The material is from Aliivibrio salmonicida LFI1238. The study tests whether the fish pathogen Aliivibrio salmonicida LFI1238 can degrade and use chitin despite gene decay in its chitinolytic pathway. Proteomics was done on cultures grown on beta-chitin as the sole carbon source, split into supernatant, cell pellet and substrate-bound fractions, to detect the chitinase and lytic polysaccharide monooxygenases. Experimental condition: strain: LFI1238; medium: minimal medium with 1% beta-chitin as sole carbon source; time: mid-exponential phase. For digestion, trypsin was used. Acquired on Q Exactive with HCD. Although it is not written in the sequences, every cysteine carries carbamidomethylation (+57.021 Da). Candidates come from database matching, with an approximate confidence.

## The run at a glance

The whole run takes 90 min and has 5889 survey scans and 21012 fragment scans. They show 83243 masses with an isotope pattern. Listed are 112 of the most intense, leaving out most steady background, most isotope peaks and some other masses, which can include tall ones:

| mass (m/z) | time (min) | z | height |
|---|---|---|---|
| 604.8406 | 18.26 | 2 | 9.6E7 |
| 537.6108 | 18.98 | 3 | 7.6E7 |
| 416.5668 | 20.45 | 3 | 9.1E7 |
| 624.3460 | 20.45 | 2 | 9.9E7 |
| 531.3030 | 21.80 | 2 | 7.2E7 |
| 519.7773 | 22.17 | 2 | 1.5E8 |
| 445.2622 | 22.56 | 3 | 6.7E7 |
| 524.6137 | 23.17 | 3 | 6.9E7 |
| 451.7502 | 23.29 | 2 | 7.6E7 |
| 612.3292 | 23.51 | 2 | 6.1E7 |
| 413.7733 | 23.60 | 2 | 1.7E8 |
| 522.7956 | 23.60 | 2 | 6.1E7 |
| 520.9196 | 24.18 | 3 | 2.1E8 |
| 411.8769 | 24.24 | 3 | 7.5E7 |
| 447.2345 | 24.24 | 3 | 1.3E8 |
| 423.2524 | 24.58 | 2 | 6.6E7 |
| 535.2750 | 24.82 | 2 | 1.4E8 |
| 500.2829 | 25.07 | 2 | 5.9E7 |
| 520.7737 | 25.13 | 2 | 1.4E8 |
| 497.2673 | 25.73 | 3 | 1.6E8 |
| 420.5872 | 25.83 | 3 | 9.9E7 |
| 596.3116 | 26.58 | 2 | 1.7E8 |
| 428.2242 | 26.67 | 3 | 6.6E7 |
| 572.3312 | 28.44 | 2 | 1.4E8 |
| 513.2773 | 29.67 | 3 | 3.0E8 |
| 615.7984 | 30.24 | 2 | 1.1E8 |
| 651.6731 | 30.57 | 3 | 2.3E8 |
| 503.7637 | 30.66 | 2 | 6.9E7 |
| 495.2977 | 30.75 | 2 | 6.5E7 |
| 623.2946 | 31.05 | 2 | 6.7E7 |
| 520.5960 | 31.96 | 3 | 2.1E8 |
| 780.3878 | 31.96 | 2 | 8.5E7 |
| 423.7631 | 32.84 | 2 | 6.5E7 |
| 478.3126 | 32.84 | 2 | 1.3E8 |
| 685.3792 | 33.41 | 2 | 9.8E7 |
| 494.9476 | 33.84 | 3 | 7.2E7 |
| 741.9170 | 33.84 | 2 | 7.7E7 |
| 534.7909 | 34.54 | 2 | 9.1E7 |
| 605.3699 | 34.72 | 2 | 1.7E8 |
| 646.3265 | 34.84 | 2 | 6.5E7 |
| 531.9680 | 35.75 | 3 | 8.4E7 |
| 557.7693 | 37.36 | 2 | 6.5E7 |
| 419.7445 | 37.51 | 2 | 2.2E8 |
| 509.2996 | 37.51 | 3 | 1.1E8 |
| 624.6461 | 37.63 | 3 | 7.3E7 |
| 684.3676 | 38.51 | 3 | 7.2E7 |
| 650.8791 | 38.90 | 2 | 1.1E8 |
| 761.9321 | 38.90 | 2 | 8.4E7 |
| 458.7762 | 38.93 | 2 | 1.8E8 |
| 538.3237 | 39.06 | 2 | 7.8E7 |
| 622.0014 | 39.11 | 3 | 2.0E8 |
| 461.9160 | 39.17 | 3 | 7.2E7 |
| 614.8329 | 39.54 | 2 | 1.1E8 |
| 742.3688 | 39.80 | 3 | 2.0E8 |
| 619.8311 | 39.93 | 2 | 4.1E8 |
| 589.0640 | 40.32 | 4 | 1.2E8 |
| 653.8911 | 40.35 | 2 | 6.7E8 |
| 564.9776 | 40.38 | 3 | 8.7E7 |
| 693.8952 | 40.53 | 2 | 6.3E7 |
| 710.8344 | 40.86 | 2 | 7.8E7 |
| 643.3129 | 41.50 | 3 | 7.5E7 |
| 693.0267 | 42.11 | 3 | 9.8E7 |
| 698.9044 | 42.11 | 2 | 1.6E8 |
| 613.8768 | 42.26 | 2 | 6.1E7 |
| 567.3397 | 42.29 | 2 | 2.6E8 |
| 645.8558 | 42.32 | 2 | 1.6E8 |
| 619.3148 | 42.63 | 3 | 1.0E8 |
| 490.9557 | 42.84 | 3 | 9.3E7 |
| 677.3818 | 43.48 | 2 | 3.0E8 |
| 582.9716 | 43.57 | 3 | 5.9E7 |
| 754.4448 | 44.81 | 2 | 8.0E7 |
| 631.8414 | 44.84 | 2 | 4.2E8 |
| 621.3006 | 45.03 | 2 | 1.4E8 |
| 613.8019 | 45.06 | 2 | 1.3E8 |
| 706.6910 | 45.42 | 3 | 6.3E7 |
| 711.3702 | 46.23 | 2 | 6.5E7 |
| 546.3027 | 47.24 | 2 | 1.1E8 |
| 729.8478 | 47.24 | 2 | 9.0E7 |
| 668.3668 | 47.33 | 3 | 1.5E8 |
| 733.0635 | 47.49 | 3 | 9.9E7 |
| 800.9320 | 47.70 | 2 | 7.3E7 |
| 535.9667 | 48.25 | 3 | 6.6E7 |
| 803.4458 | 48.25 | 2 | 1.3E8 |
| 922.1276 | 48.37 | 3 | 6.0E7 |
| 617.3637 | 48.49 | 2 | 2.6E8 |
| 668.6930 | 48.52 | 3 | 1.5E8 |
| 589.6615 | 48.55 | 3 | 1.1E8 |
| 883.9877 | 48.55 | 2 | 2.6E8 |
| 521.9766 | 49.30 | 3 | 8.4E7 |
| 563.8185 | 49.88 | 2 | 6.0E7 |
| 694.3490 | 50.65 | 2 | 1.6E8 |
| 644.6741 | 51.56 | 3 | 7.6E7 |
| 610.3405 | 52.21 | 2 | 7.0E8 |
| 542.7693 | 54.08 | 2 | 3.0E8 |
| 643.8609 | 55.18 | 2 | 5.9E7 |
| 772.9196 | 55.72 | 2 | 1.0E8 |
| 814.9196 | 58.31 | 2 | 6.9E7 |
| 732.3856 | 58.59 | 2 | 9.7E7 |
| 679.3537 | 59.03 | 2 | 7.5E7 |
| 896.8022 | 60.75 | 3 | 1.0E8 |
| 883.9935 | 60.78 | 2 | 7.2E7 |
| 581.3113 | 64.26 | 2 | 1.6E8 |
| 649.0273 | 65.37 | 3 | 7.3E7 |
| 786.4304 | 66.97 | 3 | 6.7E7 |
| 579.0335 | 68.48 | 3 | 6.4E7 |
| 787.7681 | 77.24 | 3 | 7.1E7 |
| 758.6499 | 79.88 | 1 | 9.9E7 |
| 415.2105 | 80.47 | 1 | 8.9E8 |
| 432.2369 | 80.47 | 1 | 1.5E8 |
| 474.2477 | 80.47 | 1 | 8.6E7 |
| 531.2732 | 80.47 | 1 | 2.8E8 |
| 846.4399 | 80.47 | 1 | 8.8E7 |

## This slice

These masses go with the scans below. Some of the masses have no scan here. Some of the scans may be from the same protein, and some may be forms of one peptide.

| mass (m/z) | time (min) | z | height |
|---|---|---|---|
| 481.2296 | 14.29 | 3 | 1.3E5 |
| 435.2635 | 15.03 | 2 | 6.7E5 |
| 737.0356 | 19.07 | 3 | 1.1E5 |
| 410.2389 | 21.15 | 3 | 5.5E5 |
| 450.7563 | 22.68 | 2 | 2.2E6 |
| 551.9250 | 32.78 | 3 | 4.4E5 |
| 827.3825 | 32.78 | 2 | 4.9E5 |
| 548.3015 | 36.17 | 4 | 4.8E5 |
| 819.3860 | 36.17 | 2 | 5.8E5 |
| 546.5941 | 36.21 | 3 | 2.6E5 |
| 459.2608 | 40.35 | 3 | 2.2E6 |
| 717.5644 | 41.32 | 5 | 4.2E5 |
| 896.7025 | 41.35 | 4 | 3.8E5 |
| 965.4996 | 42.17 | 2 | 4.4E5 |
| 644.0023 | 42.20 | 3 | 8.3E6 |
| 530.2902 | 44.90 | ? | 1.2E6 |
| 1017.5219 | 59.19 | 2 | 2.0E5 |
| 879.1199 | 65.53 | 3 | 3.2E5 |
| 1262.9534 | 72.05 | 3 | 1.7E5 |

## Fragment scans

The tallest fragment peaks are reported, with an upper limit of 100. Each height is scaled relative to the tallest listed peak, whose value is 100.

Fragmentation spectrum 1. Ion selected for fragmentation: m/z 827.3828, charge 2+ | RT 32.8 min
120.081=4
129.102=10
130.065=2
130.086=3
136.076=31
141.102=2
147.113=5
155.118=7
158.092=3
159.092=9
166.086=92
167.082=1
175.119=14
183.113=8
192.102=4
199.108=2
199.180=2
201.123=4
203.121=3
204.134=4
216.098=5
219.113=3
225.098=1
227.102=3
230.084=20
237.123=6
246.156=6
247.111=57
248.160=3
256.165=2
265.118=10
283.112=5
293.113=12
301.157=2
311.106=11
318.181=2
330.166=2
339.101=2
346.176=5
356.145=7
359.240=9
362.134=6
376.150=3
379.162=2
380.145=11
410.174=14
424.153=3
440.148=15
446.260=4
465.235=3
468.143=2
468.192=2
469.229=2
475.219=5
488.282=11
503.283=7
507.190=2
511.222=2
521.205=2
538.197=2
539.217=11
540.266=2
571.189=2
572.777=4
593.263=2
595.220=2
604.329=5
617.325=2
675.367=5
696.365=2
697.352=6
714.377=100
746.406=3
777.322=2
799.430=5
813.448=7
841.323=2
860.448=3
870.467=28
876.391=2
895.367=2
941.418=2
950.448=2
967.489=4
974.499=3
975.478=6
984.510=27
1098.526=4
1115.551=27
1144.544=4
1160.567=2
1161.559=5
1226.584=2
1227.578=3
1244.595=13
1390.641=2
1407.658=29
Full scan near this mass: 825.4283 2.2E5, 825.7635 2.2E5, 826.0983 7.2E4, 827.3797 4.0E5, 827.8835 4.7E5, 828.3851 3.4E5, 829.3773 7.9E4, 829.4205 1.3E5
Proposed sequence: VM[Oxidation]YEMNGVPEELAR (prob. 0.99)
Fragment matches: 714.38 = y6, 247.11 = b2, 136.08 = immonium Y, 1407.66 = y12, 870.47 = y8, 984.51 = y9, 1115.55 = y10, 440.15 = internal M[Oxidation]YE, 175.12 = y1, 410.17 = b3, 1244.60 = y11, 293.11 = internal YE, 539.22 = b4, 311.11 = internal M[Oxidation]Y, 488.28 = y4, 265.12 = internal YE-CO, 359.24 = y3, 183.11 = b2-CH4SO, 813.45 = y7, 356.15 = internal PEE, 246.16 = y2, 697.35 = y6-NH3, 283.11 = internal M[Oxidation]Y-CO, 346.18 = b3-CH4SO, 475.22 = b4-CH4SO, 967.49 = y9-NH3, 1098.53 = y10-NH3, 424.15 = internal YEM, 227.10 = internal PE, 1227.58 = y11-H2O 13C, 219.11 = a2, 158.09 = y1-NH3, 571.19 = internal M[Oxidation]YEM, 469.23 = internal PEEL, 1390.64 = y12-NH3, 511.22 = a4, 199.11 = internal PE-CO, 1226.58 = y11-H2O, 696.37 = y6-H2O, 841.32 = b7, 617.33 = y5, 876.39 = b8-CH4SO, 777.32 = b7-CH4SO, 538.20 = internal YEMN, 521.21 = b4-H2O, 540.27 = internal PEELA

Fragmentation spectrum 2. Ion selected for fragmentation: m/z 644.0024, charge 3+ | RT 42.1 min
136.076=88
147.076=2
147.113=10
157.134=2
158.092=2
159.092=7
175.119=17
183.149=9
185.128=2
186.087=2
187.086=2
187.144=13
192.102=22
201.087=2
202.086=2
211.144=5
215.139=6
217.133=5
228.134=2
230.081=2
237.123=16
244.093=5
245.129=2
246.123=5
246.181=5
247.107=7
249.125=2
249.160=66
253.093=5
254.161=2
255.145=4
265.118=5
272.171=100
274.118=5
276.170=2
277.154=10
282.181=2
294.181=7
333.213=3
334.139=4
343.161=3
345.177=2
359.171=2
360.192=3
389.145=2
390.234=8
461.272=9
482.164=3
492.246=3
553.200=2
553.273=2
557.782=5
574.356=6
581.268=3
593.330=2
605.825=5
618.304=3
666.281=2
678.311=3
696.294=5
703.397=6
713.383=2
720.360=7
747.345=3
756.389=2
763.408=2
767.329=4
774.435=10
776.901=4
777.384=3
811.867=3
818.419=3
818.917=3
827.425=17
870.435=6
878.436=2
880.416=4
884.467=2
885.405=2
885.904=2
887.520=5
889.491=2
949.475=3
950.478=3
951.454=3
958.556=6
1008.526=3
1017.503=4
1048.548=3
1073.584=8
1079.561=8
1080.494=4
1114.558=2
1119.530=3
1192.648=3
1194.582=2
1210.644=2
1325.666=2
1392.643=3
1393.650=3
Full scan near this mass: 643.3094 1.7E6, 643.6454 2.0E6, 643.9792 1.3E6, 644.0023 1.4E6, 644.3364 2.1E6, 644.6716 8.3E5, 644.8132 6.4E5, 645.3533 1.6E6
Proposed sequence: YITINDHDALAELAGSVK (prob. 0.99)
Fragment matches: 136.08 = immonium Y, 249.16 = a2, 827.43 = y16++, 187.14 = internal IT-CO, 147.11 = y1, 277.15 = b2, 774.44 = y8, 461.27 = y5, 1073.58 = y11, 390.23 = y4, 720.36 = b6, 574.36 = y6, 215.14 = internal IT, 958.56 = y10, 703.40 = y7, 605.83 = y12++, 253.09 = internal DH, 887.52 = y9, 246.18 = y2, 776.90 = y15++, 343.16 = internal IND, 333.21 = y3, 818.92 = y16-NH3++, 482.16 = internal NDHD, 818.42 = y16-H2O++, 360.19 = b3-H2O, 1210.64 = y12, 201.09 = internal AE, 157.13 = internal AL-CO, 185.13 = internal AL, 1325.67 = y13, 228.13 = internal IN
Probably mixed in: SSPFNYALDFK, charge 2, m/z 644.82; its peaks: 294.18 = y2, 593.33 = y5, 696.29 = b6, 756.39 = y6, 870.44 = y7, 880.42 = b8, 1017.50 = y8, 1114.56 = y9

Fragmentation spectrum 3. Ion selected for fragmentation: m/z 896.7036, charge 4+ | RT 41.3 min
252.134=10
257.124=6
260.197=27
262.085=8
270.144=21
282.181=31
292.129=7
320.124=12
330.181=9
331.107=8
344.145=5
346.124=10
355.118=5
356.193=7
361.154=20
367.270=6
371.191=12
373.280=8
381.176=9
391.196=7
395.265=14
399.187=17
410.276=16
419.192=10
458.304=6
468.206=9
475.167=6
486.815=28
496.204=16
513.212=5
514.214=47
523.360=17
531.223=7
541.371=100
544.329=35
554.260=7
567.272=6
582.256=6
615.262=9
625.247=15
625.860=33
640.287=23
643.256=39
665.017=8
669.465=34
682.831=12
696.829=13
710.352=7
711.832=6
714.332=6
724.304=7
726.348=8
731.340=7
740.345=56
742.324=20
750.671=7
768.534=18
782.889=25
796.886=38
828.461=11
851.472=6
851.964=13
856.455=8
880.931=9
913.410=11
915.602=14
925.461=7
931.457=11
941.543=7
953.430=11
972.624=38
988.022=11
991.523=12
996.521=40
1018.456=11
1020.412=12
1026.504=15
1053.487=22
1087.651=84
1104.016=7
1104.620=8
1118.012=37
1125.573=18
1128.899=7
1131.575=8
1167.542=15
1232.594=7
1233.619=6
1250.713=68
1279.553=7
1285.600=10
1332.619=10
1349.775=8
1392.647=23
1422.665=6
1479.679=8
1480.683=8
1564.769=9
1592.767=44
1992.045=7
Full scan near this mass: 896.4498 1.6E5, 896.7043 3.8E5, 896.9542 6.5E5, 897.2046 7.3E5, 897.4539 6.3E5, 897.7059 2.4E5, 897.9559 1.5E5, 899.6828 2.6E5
Proposed sequence: SICTSINHIVCHGIPATEDEVYNGFVKPAILK at M+1 (prob. 0.90)
Fragment matches: 541.37 = y5, 740.35 = b13++, 514.21 = internal PATED, 1592.77 = b14, 643.26 = internal PATEDE, 972.62 = y9, 796.89 = b14++, 1118.01 = b20++, 669.47 = y6, 282.18 = internal IPA, 486.82 = y9++, 260.20 = y2, 1053.49 = b19++, 270.14 = internal PAT, 361.15 = b3, 768.53 = y7, 1125.57 = b10, 399.19 = internal PATE, 410.28 = internal KPAI, 1026.50 = b9, 1167.54 = b21++, 395.27 = internal PAIL, 915.60 = y8, 931.46 = b17++, 913.41 = b8, 1285.60 = b11, 252.13 = internal PAT-H2O, 346.12 = internal TED, 1564.77 = a14, 880.93 = b16++, 1480.68 = b13 13C, 1479.68 = b13, 373.28 = y3, 531.22 = b5-H2O, 731.34 = b13-H2O++, 711.83 = b12++, 458.30 = y8++, 475.17 = internal TEDE, 1422.67 = b12, 355.12 = internal CHG, 344.15 = internal DEV

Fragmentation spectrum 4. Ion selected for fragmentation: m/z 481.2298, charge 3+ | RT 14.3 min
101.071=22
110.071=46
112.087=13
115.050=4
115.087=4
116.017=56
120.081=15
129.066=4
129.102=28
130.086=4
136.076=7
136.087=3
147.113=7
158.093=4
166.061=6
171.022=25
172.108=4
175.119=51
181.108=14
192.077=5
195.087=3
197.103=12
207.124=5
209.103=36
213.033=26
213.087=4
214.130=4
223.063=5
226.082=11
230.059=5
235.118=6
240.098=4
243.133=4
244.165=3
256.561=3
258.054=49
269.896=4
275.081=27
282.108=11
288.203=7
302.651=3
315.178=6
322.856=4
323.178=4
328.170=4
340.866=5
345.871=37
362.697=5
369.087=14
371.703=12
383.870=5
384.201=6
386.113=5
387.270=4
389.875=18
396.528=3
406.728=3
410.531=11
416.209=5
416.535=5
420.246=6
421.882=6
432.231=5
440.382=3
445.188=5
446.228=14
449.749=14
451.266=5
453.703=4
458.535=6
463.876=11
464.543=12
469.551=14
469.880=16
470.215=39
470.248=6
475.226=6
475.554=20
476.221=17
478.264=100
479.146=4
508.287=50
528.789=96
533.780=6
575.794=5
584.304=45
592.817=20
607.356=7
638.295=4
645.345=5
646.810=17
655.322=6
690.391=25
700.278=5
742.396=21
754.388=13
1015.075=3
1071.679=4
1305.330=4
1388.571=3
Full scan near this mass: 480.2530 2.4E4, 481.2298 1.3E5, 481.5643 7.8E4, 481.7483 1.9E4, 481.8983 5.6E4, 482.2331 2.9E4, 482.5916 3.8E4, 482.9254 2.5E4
Proposed sequence: CNQ[Ammonia-loss]TGRPHGYLR (prob. 0.55); alternatively CN[Ammonia-loss]QTGRPHGYLR (prob. 0.15)
The fragments leave the site open.
Fragment matches (best match): 478.26 = y8++, 528.79 = y9++, 175.12 = y1, 508.29 = y4, 258.05 = b2-NH3, 110.07 = immonium H, 584.30 = y10++, 275.08 = b2, 742.40 = y6, 475.55 = precursor-NH3+++, 389.88 = y10+++, 449.75 = y7++, 369.09 = b3-NH3, 112.09 = immonium R-NH3, 371.70 = y6++, 226.08 = internal NQ[Ammonia-loss], 288.20 = y2, 136.08 = immonium Y, 235.12 = internal PH, 315.18 = internal TGR, 475.23 = precursor-H2O+++, 386.11 = b3, 451.27 = y3, 575.79 = y10-NH3++, 700.28 = b6, 645.35 = y5, 207.12 = internal PH-CO, 158.09 = y1-NH3, 214.13 = internal GR, 213.09 = internal Q[Ammonia-loss]T, 323.18 = y5++, 195.09 = internal HG

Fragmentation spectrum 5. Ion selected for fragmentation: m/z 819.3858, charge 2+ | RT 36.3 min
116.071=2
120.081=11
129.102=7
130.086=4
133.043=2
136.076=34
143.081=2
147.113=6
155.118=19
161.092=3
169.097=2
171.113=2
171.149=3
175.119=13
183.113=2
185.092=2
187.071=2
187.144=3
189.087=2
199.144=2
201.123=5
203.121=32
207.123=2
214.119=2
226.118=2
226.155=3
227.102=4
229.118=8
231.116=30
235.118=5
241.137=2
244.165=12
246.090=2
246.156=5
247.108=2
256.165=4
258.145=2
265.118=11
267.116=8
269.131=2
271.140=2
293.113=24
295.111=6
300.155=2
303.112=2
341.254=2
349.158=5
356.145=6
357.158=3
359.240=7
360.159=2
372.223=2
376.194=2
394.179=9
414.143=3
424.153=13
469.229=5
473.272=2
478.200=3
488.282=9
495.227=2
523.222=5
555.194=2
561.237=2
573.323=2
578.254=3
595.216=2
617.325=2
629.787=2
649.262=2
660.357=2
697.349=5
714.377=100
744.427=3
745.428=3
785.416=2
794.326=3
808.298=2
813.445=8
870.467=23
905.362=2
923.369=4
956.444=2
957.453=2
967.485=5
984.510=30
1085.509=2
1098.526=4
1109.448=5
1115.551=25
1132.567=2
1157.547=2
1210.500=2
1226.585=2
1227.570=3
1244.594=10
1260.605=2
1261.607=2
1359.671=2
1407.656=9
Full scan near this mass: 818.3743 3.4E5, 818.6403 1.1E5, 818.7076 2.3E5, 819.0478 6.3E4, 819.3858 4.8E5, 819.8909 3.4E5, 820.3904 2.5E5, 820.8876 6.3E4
Compared with scan 1, the neutral mass is about 15.99 Da lighter. The peaks in common include scan 1's y5, y6, y7, y8, y9, y10, y11 and y12. Shifted by that mass: that scan's b2 to 231.12, b3 to 394.18, b4 to 523.22.
Proposed sequence: VMYEMNGVPEELAR (prob. 0.99)
Fragment matches: 714.38 = y6, 136.08 = immonium Y, 203.12 = a2, 984.51 = y9, 231.12 = b2, 1115.55 = y10, 293.11 = internal YE, 870.47 = y8, 175.12 = y1, 424.15 = internal MYE, 265.12 = internal YE-CO, 1244.59 = y11, 1407.66 = y12, 394.18 = b3, 488.28 = y4, 813.45 = y7, 267.12 = internal MY-CO, 359.24 = y3, 356.15 = internal PEE, 295.11 = internal MY, 523.22 = b4, 246.16 = y2, 697.35 = y6-NH3, 967.49 = y9-NH3, 469.23 = internal PEEL, 1098.53 = y10-NH3, 227.10 = internal PE, 1227.57 = y11-NH3, 271.14 = internal NGV, 303.11 = internal MNG, 555.19 = internal MYEM, 495.23 = a4, 1226.59 = y11-H2O, 246.09 = internal MN, 617.33 = y5, 808.30 = b7-NH3

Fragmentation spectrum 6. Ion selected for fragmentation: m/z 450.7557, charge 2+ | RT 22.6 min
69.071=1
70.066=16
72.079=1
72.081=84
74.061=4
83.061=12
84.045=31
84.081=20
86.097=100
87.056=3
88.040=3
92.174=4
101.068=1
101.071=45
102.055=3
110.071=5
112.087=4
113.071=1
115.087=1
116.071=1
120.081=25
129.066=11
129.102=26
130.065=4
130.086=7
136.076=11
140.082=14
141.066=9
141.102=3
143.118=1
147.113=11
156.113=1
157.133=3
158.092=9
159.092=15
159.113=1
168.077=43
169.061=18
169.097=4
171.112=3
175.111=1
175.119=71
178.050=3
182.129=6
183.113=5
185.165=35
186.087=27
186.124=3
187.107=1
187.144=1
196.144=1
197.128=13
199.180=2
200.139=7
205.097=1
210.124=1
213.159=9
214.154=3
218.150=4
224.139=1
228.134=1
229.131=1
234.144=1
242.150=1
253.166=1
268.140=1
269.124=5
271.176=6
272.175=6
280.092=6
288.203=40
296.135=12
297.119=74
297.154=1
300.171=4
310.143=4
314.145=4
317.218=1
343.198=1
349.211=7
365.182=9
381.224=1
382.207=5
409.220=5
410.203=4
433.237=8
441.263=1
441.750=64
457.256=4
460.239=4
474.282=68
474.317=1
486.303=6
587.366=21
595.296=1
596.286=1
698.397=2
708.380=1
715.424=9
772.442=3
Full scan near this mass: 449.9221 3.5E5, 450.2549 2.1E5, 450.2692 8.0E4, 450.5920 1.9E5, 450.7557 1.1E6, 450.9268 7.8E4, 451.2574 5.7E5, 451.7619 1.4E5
Proposed sequence: QGQIWIR (prob. 0.99)
Fragment matches: 86.10 = immonium L/I, 297.12 = b3-NH3, 175.12 = y1, 474.28 = y3, 441.75 = precursor-H2O++, 101.07 = a1, 168.08 = b2-H2O, 288.20 = y2, 84.05 = immonium Q-NH3, 186.09 = b2, 587.37 = y4, 169.06 = b2-NH3, 159.09 = immonium W, 296.14 = b3-H2O, 158.09 = a2, 715.42 = y5, 272.18 = internal IW-CO, 271.18 = y2-NH3, 409.22 = b4-H2O, 457.26 = y3-NH3, 314.15 = b3, 410.20 = b4-NH3, 112.09 = immonium R-NH3, 300.17 = internal IW, 772.44 = y6, 214.15 = internal QI-CO, 698.40 = y5-NH3, 242.15 = internal QI, 595.30 = b5-H2O, 708.38 = b6-H2O, 596.29 = b5-NH3

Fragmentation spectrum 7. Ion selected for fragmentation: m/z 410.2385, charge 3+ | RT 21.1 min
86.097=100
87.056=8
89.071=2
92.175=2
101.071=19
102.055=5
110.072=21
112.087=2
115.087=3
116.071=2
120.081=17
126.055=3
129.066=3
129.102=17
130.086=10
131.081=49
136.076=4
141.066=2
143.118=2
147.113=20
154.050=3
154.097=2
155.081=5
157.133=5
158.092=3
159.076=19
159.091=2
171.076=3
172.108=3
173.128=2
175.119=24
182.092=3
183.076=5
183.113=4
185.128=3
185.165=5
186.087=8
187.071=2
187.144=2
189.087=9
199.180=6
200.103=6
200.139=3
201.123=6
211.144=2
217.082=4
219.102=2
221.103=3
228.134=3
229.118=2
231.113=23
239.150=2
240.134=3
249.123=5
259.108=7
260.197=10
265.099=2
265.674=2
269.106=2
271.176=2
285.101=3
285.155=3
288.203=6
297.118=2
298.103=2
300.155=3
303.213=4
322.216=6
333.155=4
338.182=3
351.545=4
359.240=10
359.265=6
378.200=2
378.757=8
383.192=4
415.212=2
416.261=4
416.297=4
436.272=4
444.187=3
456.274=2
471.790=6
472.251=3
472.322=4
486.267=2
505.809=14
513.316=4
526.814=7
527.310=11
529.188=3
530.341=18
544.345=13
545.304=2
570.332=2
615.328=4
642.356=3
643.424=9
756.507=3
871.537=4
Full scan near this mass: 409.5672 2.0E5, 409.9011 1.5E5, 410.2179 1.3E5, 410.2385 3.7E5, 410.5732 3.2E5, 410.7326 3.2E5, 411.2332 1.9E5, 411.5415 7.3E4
Proposed sequence: SAQADLLNLKR (prob. 0.99)
Fragment matches: 86.10 = immonium L/I, 131.08 = a2, 175.12 = y1, 101.07 = immonium Q, 159.08 = b2, 530.34 = y4, 527.31 = y9-NH3++, 643.42 = y5, 87.06 = immonium N, 378.76 = y6++, 526.81 = y9-H2O++, 201.12 = internal DL-CO, 471.79 = y8++, 322.22 = y5++, 200.10 = internal AQ, 871.54 = y7, 436.27 = y7++, 416.30 = y3, 303.21 = y2, 513.32 = y4-NH3, 228.13 = internal LN, 158.09 = y1-NH3, 200.14 = y3-NH3++, 300.16 = internal ADL, 756.51 = y6, 172.11 = internal AQ-CO, 141.07 = b2-H2O, 229.12 = internal DL, 112.09 = immonium R-NH3, 265.67 = y4++, 187.07 = internal AD
Probably mixed in: SEVRLPEGALR, charge 3, m/z 409.57; its peaks: 217.08 = b2, 288.20 = y2, 359.24 = y3, 416.26 = y4, 472.25 = b4, 545.30 = y5, 642.36 = y6

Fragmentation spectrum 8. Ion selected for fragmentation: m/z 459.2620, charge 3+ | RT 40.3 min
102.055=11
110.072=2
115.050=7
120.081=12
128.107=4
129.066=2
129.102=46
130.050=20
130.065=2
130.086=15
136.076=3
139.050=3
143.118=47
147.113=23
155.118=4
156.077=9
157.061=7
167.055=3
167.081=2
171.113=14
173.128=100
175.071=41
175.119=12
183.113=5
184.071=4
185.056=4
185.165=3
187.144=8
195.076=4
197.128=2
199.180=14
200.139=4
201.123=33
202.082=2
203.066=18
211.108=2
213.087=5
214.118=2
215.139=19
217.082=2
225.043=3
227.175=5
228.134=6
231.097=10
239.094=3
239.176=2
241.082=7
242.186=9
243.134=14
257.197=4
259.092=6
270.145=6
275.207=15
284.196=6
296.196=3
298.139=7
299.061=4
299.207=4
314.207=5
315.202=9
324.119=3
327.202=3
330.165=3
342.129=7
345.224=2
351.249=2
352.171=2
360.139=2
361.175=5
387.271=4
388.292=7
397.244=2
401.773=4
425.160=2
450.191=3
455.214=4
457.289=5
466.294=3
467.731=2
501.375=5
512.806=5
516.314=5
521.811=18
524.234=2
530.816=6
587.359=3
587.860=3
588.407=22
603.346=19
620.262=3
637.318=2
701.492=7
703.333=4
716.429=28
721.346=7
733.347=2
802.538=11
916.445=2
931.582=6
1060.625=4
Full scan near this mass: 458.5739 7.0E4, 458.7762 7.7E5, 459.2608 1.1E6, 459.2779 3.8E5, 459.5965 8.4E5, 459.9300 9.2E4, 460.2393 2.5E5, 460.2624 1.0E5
Proposed sequence: DSIEETLSLLKK (prob. 0.99)
Fragment matches: 129.10 = y1-H2O, 175.07 = a2, 147.11 = y1, 588.41 = y5, 203.07 = b2, 521.81 = y9-H2O++, 275.21 = y2, 130.09 = y1-NH3, 102.06 = immonium E, 802.54 = y7, 388.29 = y3, 298.14 = b3-H2O, 342.13 = internal EET-H2O, 701.49 = y6, 931.58 = y8, 530.82 = y9++, 457.29 = y8-H2O++, 501.38 = y4, 1060.63 = y9, 257.20 = y2-H2O, 185.06 = b2-H2O, 401.77 = y7++, 587.86 = y10++ 13C, 330.17 = internal SIE, 587.36 = y10++, 466.29 = y8++, 351.25 = y6++, 360.14 = internal EET
Probably mixed in: SILSELVR, charge 2, m/z 458.78; its peaks: 175.12 = y1, 201.12 = b2, 314.21 = b3, 387.27 = y3, 516.31 = y4, 603.35 = y5, 716.43 = y6

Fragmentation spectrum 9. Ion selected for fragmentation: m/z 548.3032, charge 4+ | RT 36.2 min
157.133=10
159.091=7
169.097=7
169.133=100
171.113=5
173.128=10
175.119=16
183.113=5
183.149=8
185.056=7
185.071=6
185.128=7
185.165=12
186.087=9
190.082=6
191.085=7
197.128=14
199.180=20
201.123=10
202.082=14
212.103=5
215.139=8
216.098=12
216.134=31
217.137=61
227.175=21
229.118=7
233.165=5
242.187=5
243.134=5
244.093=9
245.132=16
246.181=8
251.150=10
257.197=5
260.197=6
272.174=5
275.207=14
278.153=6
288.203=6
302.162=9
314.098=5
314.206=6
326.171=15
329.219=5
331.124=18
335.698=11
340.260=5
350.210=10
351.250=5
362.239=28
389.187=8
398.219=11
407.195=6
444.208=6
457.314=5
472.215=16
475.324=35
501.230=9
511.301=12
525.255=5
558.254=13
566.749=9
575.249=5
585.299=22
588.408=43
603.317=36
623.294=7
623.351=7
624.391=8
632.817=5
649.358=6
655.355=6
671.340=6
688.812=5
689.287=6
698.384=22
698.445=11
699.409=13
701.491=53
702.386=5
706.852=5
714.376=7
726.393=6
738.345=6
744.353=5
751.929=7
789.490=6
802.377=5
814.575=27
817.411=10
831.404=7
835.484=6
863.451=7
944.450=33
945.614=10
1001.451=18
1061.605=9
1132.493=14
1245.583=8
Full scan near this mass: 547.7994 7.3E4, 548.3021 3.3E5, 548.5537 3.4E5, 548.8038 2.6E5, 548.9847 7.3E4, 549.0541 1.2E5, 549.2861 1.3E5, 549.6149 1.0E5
Proposed sequence: LMSNEIKGDQEMILLLSKK (prob. 0.99)
Fragment matches: 217.14 = a2, 701.49 = y6, 588.41 = y5, 475.32 = y4, 362.24 = y3, 814.58 = y7, 331.12 = internal SNE, 245.13 = b2, 275.21 = y2, 945.61 = y8, 1245.58 = b11, 623.29 = b11++, 751.93 = y13++, 649.36 = y17+++, 444.21 = internal SNEI, 314.21 = internal LLS, 329.22 = internal LSK, 457.31 = y4-H2O, 351.25 = y6++, 575.25 = b5, 340.26 = internal ILL, 257.20 = y2-H2O, 688.81 = b12++

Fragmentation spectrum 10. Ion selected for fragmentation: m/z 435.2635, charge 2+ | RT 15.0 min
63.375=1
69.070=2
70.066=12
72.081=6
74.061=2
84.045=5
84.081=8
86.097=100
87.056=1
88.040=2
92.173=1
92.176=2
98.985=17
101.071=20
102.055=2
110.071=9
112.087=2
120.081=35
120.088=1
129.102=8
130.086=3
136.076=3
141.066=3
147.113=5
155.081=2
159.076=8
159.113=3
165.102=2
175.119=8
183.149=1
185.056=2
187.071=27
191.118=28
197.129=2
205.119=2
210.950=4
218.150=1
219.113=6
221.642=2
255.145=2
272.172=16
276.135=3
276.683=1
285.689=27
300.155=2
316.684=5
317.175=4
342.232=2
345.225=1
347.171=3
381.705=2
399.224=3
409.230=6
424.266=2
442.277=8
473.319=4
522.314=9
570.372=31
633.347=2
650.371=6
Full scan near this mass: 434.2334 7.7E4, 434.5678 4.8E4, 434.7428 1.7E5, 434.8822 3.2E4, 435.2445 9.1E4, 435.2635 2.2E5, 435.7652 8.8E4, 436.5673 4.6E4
Proposed sequence: GEIPGLRK (prob. 0.98)
Fragment matches: 86.10 = immonium L/I, 570.37 = y5, 187.07 = b2, 285.69 = y5++, 70.07 = immonium P, 84.08 = immonium K-NH3, 159.08 = a2, 129.10 = y1-H2O, 84.05 = immonium E-H2O, 147.11 = y1, 473.32 = y4, 130.09 = y1-NH3, 342.23 = y6++, 102.06 = immonium E, 424.27 = internal PGLR, 155.08 = internal PG, 300.16 = b3, 112.09 = immonium R-NH3

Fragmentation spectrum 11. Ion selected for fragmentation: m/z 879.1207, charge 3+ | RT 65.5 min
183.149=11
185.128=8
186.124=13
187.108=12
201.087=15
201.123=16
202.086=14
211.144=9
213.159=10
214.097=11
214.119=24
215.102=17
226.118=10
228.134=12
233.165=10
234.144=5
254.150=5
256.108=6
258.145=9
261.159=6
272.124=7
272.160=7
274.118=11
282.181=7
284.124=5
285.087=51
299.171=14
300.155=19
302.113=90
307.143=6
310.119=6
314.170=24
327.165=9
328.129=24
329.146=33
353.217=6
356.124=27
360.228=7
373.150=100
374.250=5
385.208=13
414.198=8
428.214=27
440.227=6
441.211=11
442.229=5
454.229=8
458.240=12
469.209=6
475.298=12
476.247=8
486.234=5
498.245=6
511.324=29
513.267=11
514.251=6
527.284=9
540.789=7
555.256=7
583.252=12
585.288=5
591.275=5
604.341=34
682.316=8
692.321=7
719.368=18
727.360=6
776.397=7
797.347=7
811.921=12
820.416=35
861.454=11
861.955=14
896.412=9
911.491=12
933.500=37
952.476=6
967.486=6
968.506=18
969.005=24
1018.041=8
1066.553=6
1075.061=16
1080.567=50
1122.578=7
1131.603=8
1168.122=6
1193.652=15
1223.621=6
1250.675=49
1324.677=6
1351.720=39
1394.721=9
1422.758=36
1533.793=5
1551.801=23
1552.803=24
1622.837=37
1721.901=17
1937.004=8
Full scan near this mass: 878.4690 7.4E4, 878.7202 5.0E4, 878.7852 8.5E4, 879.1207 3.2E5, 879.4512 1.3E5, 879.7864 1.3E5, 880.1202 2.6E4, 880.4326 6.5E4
Proposed sequence: unknown

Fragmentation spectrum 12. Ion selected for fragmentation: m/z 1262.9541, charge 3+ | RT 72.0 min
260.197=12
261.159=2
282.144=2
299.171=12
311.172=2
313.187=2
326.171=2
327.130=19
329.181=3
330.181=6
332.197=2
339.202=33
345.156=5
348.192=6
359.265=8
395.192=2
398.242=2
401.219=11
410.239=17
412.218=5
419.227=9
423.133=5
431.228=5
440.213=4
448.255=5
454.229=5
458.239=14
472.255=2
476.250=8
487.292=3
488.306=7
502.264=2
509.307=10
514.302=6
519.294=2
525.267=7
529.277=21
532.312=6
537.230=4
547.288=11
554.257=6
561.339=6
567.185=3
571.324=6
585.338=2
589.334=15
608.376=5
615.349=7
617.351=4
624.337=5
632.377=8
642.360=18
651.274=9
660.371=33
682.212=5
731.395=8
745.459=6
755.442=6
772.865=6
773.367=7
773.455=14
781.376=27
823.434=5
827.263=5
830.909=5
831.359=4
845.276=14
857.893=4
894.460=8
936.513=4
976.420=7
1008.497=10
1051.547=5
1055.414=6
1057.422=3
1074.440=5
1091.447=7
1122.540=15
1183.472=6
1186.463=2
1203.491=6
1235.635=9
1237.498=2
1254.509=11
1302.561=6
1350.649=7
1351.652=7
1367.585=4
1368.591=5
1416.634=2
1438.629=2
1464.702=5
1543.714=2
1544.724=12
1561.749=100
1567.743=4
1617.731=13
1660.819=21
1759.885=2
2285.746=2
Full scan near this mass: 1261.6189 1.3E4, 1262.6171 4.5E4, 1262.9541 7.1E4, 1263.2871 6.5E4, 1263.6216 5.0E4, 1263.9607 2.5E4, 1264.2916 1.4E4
Proposed sequence: unassigned

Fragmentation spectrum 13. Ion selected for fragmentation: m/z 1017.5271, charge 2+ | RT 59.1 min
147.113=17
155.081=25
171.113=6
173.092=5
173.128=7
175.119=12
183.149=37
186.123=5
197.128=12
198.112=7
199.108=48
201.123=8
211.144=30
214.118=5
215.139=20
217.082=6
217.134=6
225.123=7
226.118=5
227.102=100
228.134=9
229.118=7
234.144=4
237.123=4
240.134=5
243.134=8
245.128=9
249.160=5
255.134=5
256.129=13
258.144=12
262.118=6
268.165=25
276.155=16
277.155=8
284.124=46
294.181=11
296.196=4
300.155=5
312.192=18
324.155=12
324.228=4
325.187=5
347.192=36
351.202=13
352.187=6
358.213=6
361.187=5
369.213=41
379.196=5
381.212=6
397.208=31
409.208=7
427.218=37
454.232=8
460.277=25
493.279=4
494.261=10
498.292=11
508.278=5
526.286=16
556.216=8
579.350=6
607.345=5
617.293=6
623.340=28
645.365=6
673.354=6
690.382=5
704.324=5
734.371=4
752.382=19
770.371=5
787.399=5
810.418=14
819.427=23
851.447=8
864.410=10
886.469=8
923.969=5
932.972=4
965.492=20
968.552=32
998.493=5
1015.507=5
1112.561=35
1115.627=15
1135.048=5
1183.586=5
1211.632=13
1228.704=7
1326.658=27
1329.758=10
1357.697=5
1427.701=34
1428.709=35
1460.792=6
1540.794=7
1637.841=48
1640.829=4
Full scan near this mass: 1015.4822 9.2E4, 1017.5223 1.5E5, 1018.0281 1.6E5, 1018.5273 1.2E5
Proposed sequence: LGPEPLTDVFNVEYLAEK (prob. 0.99)
Fragment matches: 1637.84 = y14, 284.12 = internal GPE, 369.21 = a4, 427.22 = internal PLTD, 347.19 = y3, 1112.56 = y9, 1428.71 = y12 13C, 1427.70 = y12, 397.21 = b4, 623.34 = y5, 1326.66 = y11, 268.17 = b3, 460.28 = y4, 819.43 = y14++, 965.49 = y8, 752.38 = y6, 312.19 = internal PLT, 147.11 = y1, 526.29 = internal PLTDV, 276.16 = y2, 810.42 = y14-H2O++, 1211.63 = y10, 258.14 = y2-H2O, 324.16 = internal PEP, 294.18 = internal PLT-H2O, 494.26 = b5, 851.45 = y7, 1540.79 = y13, 171.11 = b2, 579.35 = a6, 673.35 = internal PLTDVF, 607.35 = b6, 361.19 = internal VFN, 690.38 = b7-H2O, 379.20 = b4-H2O, 734.37 = y6-H2O

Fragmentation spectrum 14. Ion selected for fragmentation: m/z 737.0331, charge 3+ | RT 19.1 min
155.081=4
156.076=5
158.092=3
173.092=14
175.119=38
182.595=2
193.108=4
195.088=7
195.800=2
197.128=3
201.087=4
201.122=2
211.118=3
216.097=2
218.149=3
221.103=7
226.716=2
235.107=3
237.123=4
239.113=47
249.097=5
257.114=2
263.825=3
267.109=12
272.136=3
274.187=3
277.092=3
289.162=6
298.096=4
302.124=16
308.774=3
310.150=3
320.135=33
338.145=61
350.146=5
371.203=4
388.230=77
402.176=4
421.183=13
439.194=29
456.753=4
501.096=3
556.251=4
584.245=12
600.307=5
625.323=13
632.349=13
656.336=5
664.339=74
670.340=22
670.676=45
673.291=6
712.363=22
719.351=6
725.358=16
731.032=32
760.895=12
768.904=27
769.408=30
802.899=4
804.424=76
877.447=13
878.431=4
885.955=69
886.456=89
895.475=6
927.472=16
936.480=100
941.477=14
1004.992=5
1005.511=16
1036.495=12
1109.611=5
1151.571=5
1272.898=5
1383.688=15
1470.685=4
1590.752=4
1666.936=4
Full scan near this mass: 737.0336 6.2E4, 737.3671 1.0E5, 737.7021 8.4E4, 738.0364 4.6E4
Proposed sequence: AEHTYALCHTLGVRPDVNR (prob. 0.99)
Fragment matches: 936.48 = y16++, 886.46 = y15++ 13C, 388.23 = y3, 804.42 = y14++, 885.96 = y15++, 338.15 = b3, 239.11 = internal HT, 670.68 = y17+++ 13C, 175.12 = y1, 320.14 = b3-H2O, 731.03 = precursor-H2O+++, 769.41 = y13++ 13C, 439.19 = b4, 768.90 = y13++, 712.36 = y12++, 670.34 = y17+++, 927.47 = y16-H2O++, 173.09 = a2, 632.35 = y11++, 421.18 = b4-H2O, 877.45 = y15-NH3++, 584.25 = b5-H2O, 267.11 = internal EH, 221.10 = internal HT-H2O, 289.16 = y2, 673.29 = b6, 895.48 = y8-NH3, 249.10 = internal EH-H2O, 1109.61 = y10-NH3, 600.31 = y5, 371.20 = y3-NH3, 298.10 = internal CH, 402.18 = internal HTY, 456.75 = y8++, 201.09 = b2, 310.15 = a3, 272.14 = y2-NH3, 158.09 = y1-NH3, 211.12 = internal HT-CO, 235.11 = internal YA

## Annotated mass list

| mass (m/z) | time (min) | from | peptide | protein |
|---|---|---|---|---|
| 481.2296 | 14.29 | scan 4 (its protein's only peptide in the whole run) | CNQ[Ammonia-loss]TGRPHGYLR (uncertain) | rpsN, if the peptide is right (rests on one peptide) |
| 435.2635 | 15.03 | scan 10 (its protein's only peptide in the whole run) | GEIPGLRK | rpsN (rests on one peptide) |
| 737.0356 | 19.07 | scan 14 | AEHTYALCHTLGVRPDVNR | metF |
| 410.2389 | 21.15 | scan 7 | SAQADLLNLKR | metF |
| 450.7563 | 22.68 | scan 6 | QGQIWIR | rplP |
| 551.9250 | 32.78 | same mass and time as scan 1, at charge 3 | VM[Oxidation]YEMNGVPEELAR | rplP |
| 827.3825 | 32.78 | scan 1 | VM[Oxidation]YEMNGVPEELAR | rplP |
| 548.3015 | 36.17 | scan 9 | LMSNEIKGDQEMILLLSKK | fnr |
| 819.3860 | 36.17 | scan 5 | VMYEMNGVPEELAR | rplP |
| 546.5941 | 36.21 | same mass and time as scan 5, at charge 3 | VMYEMNGVPEELAR | rplP |
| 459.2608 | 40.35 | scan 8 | DSIEETLSLLKK | TatD related DNase (B6EHB1) |
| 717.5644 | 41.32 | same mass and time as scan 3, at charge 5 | SICTSINHIVCHGIPATEDEVYNGFVKPAILK at M+1 | - |
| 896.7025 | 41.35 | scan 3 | SICTSINHIVCHGIPATEDEVYNGFVKPAILK at M+1 | - |
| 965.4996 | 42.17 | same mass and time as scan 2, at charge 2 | YITINDHDALAELAGSVK | fnr |
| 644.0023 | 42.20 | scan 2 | YITINDHDALAELAGSVK | fnr |
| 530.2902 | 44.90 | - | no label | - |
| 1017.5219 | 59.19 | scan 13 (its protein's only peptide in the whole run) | LGPEPLTDVFNVEYLAEK | mutM (rests on one peptide) |
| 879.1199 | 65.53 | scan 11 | no label | - |
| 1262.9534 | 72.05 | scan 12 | no label | - |

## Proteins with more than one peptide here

- Scans 1, 5 and 6: 2 peptides of Large ribosomal subunit protein uL16 (rplP, B6EPT2). These scans cover residues 60-66 and 101-114 of its 136 residues.
- Scans 2 and 9: 2 peptides of Fumarate and nitrate reduction regulatory protein (fnr, B6ELT8). These scans cover residues 146-164 and 230-247 of its 250 residues.
- Scans 7 and 14: 2 peptides of Methylenetetrahydrofolate reductase (metF, B6EMP2). These scans cover residues 161-171 and 280-298 of its 298 residues.